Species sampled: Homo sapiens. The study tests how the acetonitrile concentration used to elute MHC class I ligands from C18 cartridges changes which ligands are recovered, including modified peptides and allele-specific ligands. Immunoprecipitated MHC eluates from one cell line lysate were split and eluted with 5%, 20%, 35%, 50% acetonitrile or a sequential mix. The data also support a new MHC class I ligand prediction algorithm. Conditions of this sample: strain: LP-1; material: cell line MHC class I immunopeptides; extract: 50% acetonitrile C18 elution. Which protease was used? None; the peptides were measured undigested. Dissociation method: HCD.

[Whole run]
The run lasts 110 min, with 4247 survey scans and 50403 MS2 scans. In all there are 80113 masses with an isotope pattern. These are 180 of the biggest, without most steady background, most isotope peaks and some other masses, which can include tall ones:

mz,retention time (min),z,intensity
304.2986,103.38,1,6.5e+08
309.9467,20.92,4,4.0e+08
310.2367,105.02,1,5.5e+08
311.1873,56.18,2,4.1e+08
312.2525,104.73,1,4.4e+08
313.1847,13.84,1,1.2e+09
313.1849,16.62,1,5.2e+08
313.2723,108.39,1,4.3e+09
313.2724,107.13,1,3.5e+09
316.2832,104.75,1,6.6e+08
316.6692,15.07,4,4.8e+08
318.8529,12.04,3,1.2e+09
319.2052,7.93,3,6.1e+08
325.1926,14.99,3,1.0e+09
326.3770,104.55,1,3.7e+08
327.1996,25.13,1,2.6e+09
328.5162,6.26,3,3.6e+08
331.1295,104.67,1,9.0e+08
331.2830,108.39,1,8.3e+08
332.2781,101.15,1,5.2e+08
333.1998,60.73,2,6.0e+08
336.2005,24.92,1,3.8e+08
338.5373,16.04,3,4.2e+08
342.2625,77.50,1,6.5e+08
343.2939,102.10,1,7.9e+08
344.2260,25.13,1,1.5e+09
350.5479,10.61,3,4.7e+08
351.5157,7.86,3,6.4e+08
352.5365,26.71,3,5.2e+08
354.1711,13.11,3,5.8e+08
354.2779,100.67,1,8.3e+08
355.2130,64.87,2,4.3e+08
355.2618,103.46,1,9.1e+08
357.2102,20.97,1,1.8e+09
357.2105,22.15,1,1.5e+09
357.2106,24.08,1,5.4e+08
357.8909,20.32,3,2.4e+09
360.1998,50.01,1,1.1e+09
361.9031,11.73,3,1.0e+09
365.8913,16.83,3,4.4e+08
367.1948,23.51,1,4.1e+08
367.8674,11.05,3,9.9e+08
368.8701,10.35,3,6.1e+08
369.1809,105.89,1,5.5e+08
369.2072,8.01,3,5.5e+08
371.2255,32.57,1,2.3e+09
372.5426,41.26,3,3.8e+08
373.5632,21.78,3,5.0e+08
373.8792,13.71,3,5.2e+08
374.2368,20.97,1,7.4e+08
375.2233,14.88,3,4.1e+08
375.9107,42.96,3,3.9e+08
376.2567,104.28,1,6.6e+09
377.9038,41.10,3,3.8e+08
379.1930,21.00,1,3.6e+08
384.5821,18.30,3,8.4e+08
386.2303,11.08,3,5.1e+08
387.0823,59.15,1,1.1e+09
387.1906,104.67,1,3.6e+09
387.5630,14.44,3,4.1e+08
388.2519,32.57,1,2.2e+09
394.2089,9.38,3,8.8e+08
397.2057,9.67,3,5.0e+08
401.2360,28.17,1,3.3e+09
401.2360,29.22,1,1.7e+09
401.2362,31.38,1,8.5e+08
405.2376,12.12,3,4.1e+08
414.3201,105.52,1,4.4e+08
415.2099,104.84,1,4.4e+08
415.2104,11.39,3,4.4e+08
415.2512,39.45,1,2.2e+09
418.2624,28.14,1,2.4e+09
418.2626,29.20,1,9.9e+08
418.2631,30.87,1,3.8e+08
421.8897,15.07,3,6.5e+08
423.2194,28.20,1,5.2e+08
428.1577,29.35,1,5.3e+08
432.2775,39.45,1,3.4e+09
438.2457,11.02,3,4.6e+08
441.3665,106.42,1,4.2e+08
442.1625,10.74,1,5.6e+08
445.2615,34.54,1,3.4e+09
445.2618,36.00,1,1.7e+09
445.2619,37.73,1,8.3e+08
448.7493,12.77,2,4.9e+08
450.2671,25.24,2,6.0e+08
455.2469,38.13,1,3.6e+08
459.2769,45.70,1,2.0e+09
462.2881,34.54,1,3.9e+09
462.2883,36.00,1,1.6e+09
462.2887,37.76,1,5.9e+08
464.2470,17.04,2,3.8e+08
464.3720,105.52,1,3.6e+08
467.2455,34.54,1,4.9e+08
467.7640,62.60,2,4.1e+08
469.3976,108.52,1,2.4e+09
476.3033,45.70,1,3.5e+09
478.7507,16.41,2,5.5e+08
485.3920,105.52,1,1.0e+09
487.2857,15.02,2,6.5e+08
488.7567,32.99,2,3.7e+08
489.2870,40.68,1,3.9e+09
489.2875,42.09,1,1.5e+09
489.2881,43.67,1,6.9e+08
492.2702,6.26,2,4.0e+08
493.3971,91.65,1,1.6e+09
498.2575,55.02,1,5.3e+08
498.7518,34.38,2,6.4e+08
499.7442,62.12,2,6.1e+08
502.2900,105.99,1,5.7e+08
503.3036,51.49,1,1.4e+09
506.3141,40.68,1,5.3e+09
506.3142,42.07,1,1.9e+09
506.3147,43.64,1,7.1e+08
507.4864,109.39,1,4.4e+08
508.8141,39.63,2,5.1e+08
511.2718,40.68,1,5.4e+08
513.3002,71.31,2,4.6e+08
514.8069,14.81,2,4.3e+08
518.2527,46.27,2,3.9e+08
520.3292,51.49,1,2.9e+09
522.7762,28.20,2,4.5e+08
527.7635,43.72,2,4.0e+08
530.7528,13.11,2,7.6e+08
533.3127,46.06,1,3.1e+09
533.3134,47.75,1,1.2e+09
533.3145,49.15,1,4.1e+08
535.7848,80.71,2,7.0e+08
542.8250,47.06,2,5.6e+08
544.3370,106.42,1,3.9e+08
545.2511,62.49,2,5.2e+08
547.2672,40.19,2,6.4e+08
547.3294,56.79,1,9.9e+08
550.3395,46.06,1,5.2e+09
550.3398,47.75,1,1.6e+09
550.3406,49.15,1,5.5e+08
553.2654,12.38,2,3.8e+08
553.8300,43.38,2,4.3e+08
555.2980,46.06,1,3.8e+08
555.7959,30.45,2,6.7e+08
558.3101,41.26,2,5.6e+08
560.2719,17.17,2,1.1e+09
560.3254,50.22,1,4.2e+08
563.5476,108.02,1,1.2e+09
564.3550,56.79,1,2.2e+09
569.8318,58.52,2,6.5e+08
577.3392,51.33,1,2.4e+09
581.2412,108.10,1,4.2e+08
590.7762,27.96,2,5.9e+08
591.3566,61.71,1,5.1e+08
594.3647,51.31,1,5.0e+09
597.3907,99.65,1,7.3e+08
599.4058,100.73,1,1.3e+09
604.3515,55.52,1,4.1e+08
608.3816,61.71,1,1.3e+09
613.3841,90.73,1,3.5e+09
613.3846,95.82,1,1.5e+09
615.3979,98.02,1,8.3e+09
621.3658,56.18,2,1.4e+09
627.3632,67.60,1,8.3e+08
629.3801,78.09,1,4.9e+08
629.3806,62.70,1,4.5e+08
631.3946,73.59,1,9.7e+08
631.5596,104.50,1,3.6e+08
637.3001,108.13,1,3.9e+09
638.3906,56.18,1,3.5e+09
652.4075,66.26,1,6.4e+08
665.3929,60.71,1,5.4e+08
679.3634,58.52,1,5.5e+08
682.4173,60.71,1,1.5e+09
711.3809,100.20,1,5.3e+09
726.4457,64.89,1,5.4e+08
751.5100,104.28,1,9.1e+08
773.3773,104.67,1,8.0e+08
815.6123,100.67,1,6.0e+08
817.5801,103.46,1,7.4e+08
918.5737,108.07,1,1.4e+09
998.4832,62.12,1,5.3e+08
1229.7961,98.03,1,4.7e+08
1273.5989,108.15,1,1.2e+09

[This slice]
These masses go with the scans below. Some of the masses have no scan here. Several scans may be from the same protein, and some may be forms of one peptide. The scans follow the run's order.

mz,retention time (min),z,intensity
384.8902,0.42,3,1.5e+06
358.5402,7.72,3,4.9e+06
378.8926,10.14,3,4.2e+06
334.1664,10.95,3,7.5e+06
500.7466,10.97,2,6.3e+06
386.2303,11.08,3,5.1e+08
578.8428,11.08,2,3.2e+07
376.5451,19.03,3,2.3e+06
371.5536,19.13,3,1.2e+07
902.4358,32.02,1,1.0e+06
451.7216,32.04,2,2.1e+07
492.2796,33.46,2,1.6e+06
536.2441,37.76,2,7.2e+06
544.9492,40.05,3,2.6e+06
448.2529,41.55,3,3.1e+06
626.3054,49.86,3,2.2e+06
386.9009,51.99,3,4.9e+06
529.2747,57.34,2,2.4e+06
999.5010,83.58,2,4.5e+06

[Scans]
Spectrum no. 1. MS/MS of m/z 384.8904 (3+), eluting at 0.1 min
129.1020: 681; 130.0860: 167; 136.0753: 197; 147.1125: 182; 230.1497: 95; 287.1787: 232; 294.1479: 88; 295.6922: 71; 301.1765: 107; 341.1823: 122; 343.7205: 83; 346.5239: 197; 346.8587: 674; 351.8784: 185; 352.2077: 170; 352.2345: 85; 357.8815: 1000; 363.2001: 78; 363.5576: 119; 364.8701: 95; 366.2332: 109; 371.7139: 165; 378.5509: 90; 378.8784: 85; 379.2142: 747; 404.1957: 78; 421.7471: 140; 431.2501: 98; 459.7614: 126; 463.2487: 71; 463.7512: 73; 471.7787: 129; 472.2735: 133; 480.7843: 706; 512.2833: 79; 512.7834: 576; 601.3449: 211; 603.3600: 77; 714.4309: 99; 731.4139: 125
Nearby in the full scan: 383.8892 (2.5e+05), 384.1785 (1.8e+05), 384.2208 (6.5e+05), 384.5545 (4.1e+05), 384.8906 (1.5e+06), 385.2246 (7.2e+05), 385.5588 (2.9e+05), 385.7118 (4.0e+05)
Peak labels:
- 379.2142: precursor-NH3^3
- 480.7843: y8-CH4SO^2
- 129.1020: y1-H2O
- 512.7834: y8^2
- 601.3449: b5-NH3
- 136.0753: Imm-Y
- 147.1125: y1
- 130.0860: y1-NH3
- 421.7471: b7-NH3^2
- 363.5576: precursor-CH4SO^3
- 366.2332: b6^2
- 301.1765: b5-NH3^2
- 714.4309: b6-NH3
- 431.2501: y7-CH4SO^2
- 230.1497: y2-CH4SO
- 294.1479: y2
- 404.1957: y3-H2O
- 463.7512: y7^2 M+1
- 463.2487: y7^2
First choice: KVRAYIQM[+15.9949]K
Assignment confidence: confident
Protein: CCR4-NOT transcription complex subunit 10 (CNOT10, Q9H9A5)

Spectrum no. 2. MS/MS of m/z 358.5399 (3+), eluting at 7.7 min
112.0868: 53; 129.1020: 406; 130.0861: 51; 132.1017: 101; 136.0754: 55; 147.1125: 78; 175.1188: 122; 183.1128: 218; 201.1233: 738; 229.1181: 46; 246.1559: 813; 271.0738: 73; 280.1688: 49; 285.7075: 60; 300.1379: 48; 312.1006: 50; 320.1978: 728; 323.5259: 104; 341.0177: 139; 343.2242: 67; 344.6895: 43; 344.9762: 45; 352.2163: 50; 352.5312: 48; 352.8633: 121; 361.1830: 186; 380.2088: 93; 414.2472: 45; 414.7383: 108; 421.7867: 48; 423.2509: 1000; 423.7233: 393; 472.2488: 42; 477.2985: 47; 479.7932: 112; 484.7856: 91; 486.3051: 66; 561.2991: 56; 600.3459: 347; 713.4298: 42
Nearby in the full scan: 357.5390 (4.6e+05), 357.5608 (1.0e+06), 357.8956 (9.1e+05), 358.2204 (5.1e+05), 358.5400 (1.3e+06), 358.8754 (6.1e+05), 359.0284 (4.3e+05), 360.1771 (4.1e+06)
Peak labels:
- 423.2509: y7^2
- 246.1559: y2
- 201.1233: a2
- 320.1978: y8^3
- 361.1830: y3
- 175.1188: y1
- 352.8633: precursor-NH3^3
- 479.7932: y8^2
- 561.2991: y5
- 112.0868: Imm-R-NH3
- 229.1181: b2
- 414.2472: y7-H2O^2
- 472.2488: int RTVD
- 713.4298: b6
First choice: DLKRTVDAR
Assignment confidence: confident
Protein: Actin-related protein 3 (ACTR3, P61158)

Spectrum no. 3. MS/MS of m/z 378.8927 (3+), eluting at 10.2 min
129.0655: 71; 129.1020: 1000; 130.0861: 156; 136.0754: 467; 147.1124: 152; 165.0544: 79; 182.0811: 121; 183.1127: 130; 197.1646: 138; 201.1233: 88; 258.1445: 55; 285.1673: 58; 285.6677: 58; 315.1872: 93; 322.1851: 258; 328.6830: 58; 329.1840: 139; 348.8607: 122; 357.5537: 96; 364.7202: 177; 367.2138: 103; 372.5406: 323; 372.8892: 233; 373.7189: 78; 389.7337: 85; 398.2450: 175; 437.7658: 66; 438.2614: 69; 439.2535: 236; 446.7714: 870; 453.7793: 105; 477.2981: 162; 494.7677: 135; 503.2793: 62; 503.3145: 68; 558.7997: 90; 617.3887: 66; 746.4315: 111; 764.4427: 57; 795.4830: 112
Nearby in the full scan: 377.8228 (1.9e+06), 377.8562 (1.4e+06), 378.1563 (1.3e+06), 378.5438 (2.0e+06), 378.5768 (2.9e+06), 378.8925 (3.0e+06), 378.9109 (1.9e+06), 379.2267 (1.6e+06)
Peak labels:
- 446.7714: y7^2
- 372.8892: precursor-H2O^3
- 398.2450: y6^2
- 795.4830: y6
- 746.4315: b6
- 389.7337: y6-NH3^2
- 373.7189: b6^2
- 438.2614: y7-NH3^2
- 503.3145: y8^2
- 437.7658: y7-H2O^2
- 617.3887: int PHRII
- 258.1445: y2-H2O
First choice: ELPHRIIKE
Assignment confidence: fairly confident
Protein: Putative ubiquitin-conjugating enzyme E2 N-like (UBE2NL, Q5JXB2)

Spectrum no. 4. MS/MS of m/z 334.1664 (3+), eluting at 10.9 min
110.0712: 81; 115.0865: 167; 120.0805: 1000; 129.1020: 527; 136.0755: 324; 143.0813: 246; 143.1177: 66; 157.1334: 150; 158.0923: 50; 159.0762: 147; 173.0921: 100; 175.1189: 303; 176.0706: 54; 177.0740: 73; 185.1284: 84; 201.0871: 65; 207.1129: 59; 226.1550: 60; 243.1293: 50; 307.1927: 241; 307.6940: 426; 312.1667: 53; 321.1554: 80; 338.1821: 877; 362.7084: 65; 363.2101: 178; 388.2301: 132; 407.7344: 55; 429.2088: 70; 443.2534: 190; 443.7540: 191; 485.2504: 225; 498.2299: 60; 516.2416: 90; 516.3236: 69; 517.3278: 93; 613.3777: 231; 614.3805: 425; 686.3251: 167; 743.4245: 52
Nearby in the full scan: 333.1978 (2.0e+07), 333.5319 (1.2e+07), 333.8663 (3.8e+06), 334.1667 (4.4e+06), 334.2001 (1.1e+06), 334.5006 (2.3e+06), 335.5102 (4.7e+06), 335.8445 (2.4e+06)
Peak labels:
- 120.0805: Imm-F
- 338.1821: y2
- 136.0755: Imm-Y
- 175.1189: y1
- 485.2504: y3
- 686.3251: y6
- 159.0762: a2
- 516.2416: b6
- 321.1554: y2-NH3
- 429.2088: b5
- 498.2299: b6-H2O
- 243.1293: y3^2
- 158.0923: y1-NH3
First choice: DAKGGSFYR
Assignment confidence: confident
Protein: E3 ubiquitin-protein ligase MIB1 (MIB1, Q86YT6)

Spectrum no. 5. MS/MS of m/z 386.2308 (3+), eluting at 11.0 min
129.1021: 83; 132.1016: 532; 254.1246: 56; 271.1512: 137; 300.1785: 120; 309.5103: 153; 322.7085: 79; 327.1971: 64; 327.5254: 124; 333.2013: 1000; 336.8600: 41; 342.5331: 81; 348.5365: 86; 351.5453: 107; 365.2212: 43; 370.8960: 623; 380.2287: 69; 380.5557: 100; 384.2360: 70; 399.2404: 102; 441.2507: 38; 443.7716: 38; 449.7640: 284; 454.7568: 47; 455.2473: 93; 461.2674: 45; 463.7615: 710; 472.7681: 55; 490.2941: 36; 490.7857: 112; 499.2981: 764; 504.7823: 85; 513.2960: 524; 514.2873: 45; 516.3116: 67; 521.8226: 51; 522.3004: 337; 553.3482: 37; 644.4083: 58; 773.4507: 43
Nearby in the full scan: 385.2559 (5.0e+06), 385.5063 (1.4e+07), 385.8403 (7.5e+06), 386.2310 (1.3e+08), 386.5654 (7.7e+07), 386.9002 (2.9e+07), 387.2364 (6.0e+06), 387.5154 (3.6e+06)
Peak labels:
- 463.7615: b7^2
- 132.1016: y1
- 513.2960: b8^2
- 271.1512: b2
- 399.2404: b6^2
- 380.5557: precursor-NH3^3
- 455.2473: b7-NH3^2
- 504.7823: b8-NH3^2
- 322.7085: y5^2
- 384.2360: b3
- 380.2287: precursor-H2O^3
- 516.3116: y4
- 644.4083: y5
- 254.1246: b2-NH3
- 521.8226: y8^2
- 454.7568: b7-H2O^2
- 773.4507: y6
- 443.7716: y7^2
First choice: NRIEKREVL
Assignment confidence: confident
Protein: RNA polymerase-associated protein RTF1 homolog (RTF1, Q92541)

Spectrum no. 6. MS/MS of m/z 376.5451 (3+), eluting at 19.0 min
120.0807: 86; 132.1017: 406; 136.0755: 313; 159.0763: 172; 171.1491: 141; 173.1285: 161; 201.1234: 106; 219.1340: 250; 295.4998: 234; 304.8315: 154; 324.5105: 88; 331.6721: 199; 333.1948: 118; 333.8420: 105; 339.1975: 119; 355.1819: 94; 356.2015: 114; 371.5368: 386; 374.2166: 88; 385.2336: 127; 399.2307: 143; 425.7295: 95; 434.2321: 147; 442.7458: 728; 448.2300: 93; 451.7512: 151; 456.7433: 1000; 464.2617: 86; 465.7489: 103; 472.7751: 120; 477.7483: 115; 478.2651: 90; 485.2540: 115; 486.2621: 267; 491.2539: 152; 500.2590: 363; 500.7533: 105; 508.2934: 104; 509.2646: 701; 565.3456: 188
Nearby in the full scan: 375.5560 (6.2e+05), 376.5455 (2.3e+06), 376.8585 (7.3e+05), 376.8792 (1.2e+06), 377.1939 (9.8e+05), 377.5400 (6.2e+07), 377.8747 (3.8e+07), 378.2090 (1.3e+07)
Peak labels: no assignments
First choice: no peptide assigned

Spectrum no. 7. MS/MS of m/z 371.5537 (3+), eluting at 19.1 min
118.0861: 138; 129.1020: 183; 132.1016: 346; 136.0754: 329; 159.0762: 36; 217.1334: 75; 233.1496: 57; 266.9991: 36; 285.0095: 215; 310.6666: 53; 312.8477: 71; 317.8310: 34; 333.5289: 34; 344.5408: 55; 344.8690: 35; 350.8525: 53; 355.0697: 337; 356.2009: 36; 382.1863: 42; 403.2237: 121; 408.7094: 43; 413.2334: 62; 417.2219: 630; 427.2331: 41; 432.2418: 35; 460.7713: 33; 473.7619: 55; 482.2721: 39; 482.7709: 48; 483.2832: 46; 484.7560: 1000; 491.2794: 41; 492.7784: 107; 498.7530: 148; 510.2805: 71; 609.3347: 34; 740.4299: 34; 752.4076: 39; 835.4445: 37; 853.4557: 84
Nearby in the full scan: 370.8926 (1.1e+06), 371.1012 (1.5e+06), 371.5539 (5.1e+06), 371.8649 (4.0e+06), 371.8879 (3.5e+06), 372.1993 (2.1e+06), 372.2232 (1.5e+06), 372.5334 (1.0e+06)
Peak labels:
- 132.1016: y1
- 492.7784: y8^2
- 510.2805: b4
- 233.1496: y2
- 482.7709: b8-NH3^2
- 491.2794: b8^2
- 482.2721: b8-H2O^2
- 432.2418: b7-NH3^2
- 740.4299: y6
First choice: KPFHKIETL
Assignment confidence: confident
Protein: E3 SUMO-protein ligase ZNF451 (ZNF451, Q9Y4E5)

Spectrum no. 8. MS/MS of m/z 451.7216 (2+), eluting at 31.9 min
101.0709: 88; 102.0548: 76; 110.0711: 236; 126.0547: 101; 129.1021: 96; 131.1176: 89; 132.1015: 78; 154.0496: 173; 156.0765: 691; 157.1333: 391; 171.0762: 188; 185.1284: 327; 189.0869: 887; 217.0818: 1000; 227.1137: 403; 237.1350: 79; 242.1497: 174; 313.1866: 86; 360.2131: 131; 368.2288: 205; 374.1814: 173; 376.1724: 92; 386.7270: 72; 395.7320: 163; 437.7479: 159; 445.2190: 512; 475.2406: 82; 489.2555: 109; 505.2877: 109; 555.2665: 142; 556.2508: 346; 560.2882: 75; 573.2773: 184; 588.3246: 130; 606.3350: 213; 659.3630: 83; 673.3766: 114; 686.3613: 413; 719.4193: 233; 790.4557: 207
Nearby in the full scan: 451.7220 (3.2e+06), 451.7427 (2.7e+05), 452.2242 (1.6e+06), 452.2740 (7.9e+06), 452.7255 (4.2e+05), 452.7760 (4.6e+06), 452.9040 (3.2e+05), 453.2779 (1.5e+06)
Peak labels:
- 217.0818: b2
- 189.0869: a2
- 156.0765: y1
- 445.2190: y4
- 686.3613: y6
- 227.1137: y2
- 556.2508: y5-NH3
- 110.0711: Imm-H
- 573.2773: y5
- 242.1497: int LQ
- 374.1814: y3
- 101.0709: Imm-Q
- 313.1866: int LQA
- 102.0548: Imm-E
First choice: SELQAFAH
Assignment confidence: confident
Protein: Interferon regulatory factor 4 (IRF4, Q15306)
Likely also present: LAITHHVL [z=2] - y1 132.1015, b2 185.1284, y3 368.2288, y4 505.2877, y5 606.3350, b6 673.3766, y6 719.4193, y7 790.4557

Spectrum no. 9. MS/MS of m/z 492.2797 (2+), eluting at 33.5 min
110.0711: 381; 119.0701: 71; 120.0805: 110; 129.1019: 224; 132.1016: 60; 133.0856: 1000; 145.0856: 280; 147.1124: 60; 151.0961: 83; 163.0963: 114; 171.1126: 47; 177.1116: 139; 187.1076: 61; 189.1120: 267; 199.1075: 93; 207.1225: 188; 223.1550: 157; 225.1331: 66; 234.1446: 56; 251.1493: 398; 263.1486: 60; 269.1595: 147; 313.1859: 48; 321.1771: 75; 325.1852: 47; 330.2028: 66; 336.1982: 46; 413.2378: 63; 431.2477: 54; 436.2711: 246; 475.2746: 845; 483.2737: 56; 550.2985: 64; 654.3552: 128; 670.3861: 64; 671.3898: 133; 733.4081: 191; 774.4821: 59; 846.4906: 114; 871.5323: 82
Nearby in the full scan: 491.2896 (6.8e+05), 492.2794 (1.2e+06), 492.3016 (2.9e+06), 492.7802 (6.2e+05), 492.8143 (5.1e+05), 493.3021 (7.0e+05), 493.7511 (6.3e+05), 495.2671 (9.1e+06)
Peak labels:
- 251.1493: b2
- 110.0711: Imm-H
- 129.1019: y1-H2O
- 733.4081: y7
- 223.1550: a2
- 846.4906: y8
- 321.1771: y3
- 550.2985: b5
- 413.2378: int LADI
- 147.1124: y1
- 483.2737: precursor-H2O^2
- 234.1446: y2
First choice: HLADILSSK
Assignment confidence: confident
Protein: Probable ATP-dependent RNA helicase DDX20 (DDX20, Q9UHI6)

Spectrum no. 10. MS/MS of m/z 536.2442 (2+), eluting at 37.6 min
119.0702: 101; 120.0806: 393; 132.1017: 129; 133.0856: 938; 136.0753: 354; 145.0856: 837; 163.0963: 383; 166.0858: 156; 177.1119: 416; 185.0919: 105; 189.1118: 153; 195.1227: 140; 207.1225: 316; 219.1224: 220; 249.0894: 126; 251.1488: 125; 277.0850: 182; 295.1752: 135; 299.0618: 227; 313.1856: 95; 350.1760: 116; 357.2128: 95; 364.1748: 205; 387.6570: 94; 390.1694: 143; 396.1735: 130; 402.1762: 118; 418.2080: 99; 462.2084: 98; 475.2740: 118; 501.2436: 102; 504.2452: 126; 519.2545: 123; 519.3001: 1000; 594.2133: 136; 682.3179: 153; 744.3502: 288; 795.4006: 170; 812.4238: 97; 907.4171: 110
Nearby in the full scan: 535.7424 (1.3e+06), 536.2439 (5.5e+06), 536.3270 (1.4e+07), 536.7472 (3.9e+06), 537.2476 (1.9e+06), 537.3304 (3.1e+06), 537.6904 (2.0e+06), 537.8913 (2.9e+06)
Peak labels:
- 136.0753: Imm-Y
- 277.0850: b2
- 795.4006: y6
- 682.3179: y5
- 390.1694: b3
- 396.1735: b6^2
- 249.0894: a2
- 504.2452: precursor-CH4SO^2
- 519.2545: y4
- 501.2436: y4-H2O
- 418.2080: y3
First choice: M[+15.9949]ELYTHVY
Assignment confidence: confident
Protein: Cullin-1 (CUL1, Q13616)

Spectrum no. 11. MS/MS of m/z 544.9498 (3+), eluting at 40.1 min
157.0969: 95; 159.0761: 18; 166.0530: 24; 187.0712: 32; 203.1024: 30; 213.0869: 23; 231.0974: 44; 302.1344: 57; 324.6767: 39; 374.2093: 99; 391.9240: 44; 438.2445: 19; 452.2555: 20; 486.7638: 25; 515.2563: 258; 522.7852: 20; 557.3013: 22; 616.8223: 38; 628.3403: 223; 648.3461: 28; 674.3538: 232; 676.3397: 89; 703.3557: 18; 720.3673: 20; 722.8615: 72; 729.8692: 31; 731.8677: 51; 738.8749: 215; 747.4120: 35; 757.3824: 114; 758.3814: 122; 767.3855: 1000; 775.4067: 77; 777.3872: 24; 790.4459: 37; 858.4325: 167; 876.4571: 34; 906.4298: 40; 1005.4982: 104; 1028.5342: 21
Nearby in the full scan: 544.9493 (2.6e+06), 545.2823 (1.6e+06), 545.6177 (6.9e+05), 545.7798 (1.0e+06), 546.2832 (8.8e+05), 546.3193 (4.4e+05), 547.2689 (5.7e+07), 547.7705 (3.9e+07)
Peak labels:
- 767.3855: y14^2
- 515.2563: y5
- 674.3538: y12^2
- 628.3403: y6
- 738.8749: y13^2
- 858.4325: y8
- 758.3814: b7-NH3
- 757.3824: y7
- 1005.4982: b9
- 157.0969: b2
- 676.3397: b6
- 775.4067: b7
- 302.1344: y3
- 231.0974: int TE
- 747.4120: a7
- 876.4571: b8
- 187.0712: y2-H2O
- 729.8692: y13-H2O^2
- 203.1024: int TE-CO
- 648.3461: a6
- 213.0869: int PD
- 1028.5342: y10
First choice: VGEYRAVTELGRPDA
Assignment confidence: confident
Protein: HLA class II histocompatibility antigen, DR beta 5 chain (HLA-DRB5, Q30154)

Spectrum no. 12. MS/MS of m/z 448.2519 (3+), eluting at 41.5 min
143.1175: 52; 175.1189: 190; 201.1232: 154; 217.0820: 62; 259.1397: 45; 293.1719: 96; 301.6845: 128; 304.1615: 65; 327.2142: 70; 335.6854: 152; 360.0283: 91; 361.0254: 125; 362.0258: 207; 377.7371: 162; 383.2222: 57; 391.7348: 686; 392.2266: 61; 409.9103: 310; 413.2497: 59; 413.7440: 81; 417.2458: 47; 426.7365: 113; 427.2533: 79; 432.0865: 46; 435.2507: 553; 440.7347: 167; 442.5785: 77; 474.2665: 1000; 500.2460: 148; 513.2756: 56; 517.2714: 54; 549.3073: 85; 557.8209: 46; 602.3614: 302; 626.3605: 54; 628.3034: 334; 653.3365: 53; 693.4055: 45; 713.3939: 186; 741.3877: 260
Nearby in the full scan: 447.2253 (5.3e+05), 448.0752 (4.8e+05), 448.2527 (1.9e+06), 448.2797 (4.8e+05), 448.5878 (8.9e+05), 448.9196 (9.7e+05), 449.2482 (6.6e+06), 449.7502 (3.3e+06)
Peak labels:
- 474.2665: y4
- 628.3034: b5
- 409.9103: y10^3
- 602.3614: y5
- 741.3877: b6
- 175.1189: y1
- 713.3939: a6
- 201.1232: a2
- 500.2460: b4
- 301.6845: y5^2
- 426.7365: b7-NH3^2
- 293.1719: y5-NH3^2
- 549.3073: y9-NH3^2
- 413.7440: y7-NH3^2
- 442.5785: precursor-NH3^3
- 304.1615: y2
- 413.2497: y7-H2O^2
- 513.2756: int LRDQ
- 417.2458: y3
- 557.8209: y9^2
First choice: DLRDQLKGIER
Assignment confidence: confident
Protein: G/T mismatch-specific thymine DNA glycosylase (TDG, Q13569)

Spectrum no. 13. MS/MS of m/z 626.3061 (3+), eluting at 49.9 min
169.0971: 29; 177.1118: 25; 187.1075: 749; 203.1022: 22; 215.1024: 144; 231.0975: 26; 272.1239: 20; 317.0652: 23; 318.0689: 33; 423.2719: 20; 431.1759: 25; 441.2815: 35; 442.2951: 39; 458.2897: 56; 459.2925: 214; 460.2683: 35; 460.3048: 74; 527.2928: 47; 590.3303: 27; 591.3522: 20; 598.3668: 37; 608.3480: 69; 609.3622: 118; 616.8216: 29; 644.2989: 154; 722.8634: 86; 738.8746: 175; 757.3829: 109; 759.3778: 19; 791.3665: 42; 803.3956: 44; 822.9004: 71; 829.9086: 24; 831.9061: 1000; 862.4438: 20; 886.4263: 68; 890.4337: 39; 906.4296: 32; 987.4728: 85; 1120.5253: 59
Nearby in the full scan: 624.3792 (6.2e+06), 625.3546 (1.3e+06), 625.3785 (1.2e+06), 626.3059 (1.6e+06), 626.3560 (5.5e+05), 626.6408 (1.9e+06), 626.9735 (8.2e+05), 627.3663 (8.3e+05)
Peak labels:
- 831.9061: y15^2
- 187.1075: a2
- 738.8746: y13^2
- 644.2989: y6
- 215.1024: b2
- 757.3829: y7
- 987.4728: y9
- 822.9004: y15-H2O^2
- 886.4263: y8
- 1120.5253: b10
- 803.3956: y14^2
- 791.3665: b7
- 890.4337: b8
- 231.0975: int TE
- 431.1759: y4
- 829.9086: b15^2
- 203.1022: int TE-CO
- 272.1239: b3
- 862.4438: a8
First choice: DVGEYRAVTELGRPDAE
Assignment confidence: confident
Protein: HLA class II histocompatibility antigen, DR beta 5 chain (HLA-DRB5, Q30154)

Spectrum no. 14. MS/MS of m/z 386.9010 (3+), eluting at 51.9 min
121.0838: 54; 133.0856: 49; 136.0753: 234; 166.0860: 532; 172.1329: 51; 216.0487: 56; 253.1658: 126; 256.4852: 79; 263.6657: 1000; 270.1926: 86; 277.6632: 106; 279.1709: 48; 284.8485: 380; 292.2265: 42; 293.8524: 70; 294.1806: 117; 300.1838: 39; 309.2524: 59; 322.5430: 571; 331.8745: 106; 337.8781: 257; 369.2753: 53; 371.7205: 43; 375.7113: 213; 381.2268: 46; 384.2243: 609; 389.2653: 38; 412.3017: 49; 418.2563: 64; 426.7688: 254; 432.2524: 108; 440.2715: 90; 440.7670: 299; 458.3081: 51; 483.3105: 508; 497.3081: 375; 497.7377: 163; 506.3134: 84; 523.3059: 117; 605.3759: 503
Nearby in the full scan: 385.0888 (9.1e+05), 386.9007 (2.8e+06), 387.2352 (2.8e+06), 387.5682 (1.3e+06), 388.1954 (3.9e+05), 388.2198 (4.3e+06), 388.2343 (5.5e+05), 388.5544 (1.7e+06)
Peak labels:
- 384.2243: b6^2
- 166.0860: y1
- 605.3759: y5
- 497.3081: b8^2
- 440.7670: b7^2
- 375.7113: b6-NH3^2
- 253.1658: b2-NH3
- 523.3059: y8^2
- 432.2524: b7-NH3^2
- 277.6632: b4^2
- 270.1926: b2
- 279.1709: y2
- 381.2268: precursor-NH3^3
- 371.7205: y6^2
- 389.2653: a3
First choice: LRFHGRLLF
Assignment confidence: confident
Protein: BTB/POZ domain-containing adapter for CUL3-mediated RhoA degradation protein 1 (KCTD13, Q8WZ19)

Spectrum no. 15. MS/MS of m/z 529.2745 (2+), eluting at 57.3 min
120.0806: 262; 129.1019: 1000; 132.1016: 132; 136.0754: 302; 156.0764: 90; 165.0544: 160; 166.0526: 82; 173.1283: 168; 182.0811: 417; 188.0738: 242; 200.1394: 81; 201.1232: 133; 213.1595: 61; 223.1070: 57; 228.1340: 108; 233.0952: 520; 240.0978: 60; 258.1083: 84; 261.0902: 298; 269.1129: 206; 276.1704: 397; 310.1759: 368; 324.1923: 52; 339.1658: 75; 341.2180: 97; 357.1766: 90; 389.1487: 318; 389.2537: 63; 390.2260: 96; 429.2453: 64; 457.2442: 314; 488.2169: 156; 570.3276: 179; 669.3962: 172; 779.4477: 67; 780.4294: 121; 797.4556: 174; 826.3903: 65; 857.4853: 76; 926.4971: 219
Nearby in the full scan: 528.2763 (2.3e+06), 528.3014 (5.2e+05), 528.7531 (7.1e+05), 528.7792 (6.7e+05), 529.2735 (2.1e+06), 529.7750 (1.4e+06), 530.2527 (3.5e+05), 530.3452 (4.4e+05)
Peak labels:
- 233.0952: a2
- 182.0811: y1
- 276.1704: int FK
- 310.1759: y2
- 389.1487: b3
- 457.2442: y3
- 136.0754: Imm-Y
- 261.0902: b2
- 120.0806: Imm-F
- 926.4971: y7
- 570.3276: y4
- 797.4556: y6
- 669.3962: y5
- 488.2169: b4
- 780.4294: y6-NH3
- 228.1340: int QV
- 341.2180: int QVI
- 357.1766: int EQV
- 258.1083: int EQ
- 200.1394: int QV-CO
- 339.1658: int EQV-H2O
- 389.2537: int IFK
- 213.1595: int VI
- 240.0978: int EQ-H2O
First choice: MEQVIFKY
Assignment confidence: confident
Protein: Actin-related protein 3 (ACTR3, P61158)

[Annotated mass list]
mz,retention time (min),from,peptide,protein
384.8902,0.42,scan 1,KVRAYIQM[+15.9949]K,CNOT10
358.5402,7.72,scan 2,DLKRTVDAR,ACTR3
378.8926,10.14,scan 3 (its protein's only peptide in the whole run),ELPHRIIKE,UBE2NL (rests on one peptide)
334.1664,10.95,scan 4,DAKGGSFYR,MIB1
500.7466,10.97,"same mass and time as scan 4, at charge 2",DAKGGSFYR,MIB1
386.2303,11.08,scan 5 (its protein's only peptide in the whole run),NRIEKREVL,RTF1 (rests on one peptide)
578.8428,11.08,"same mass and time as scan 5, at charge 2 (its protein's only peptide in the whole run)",NRIEKREVL,RTF1 (rests on one peptide)
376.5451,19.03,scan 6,unknown,-
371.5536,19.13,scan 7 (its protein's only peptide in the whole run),KPFHKIETL,ZNF451 (rests on one peptide)
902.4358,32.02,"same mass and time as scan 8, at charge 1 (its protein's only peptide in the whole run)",SELQAFAH,IRF4 (rests on one peptide)
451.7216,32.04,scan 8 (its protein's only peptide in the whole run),SELQAFAH,IRF4 (rests on one peptide)
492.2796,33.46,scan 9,HLADILSSK,DDX20
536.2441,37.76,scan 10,M[+15.9949]ELYTHVY,CUL1
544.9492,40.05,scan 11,VGEYRAVTELGRPDA,HLA-DRB5
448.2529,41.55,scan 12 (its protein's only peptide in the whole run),DLRDQLKGIER,TDG (rests on one peptide)
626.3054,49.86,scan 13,DVGEYRAVTELGRPDAE,HLA-DRB5
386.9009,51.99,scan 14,LRFHGRLLF,KCTD13
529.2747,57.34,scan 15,MEQVIFKY,ACTR3
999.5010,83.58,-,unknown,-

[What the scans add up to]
- Scans 2 and 15: 2 peptides of Actin-related protein 3 (ACTR3, P61158). These scans cover residues 93-100 and 338-346 of its 418 residues.
- Scans 11 and 13: 2 peptides of HLA class II histocompatibility antigen, DR beta 5 chain (HLA-DRB5, Q30154). These scans cover residues 72-88 of its 266 residues.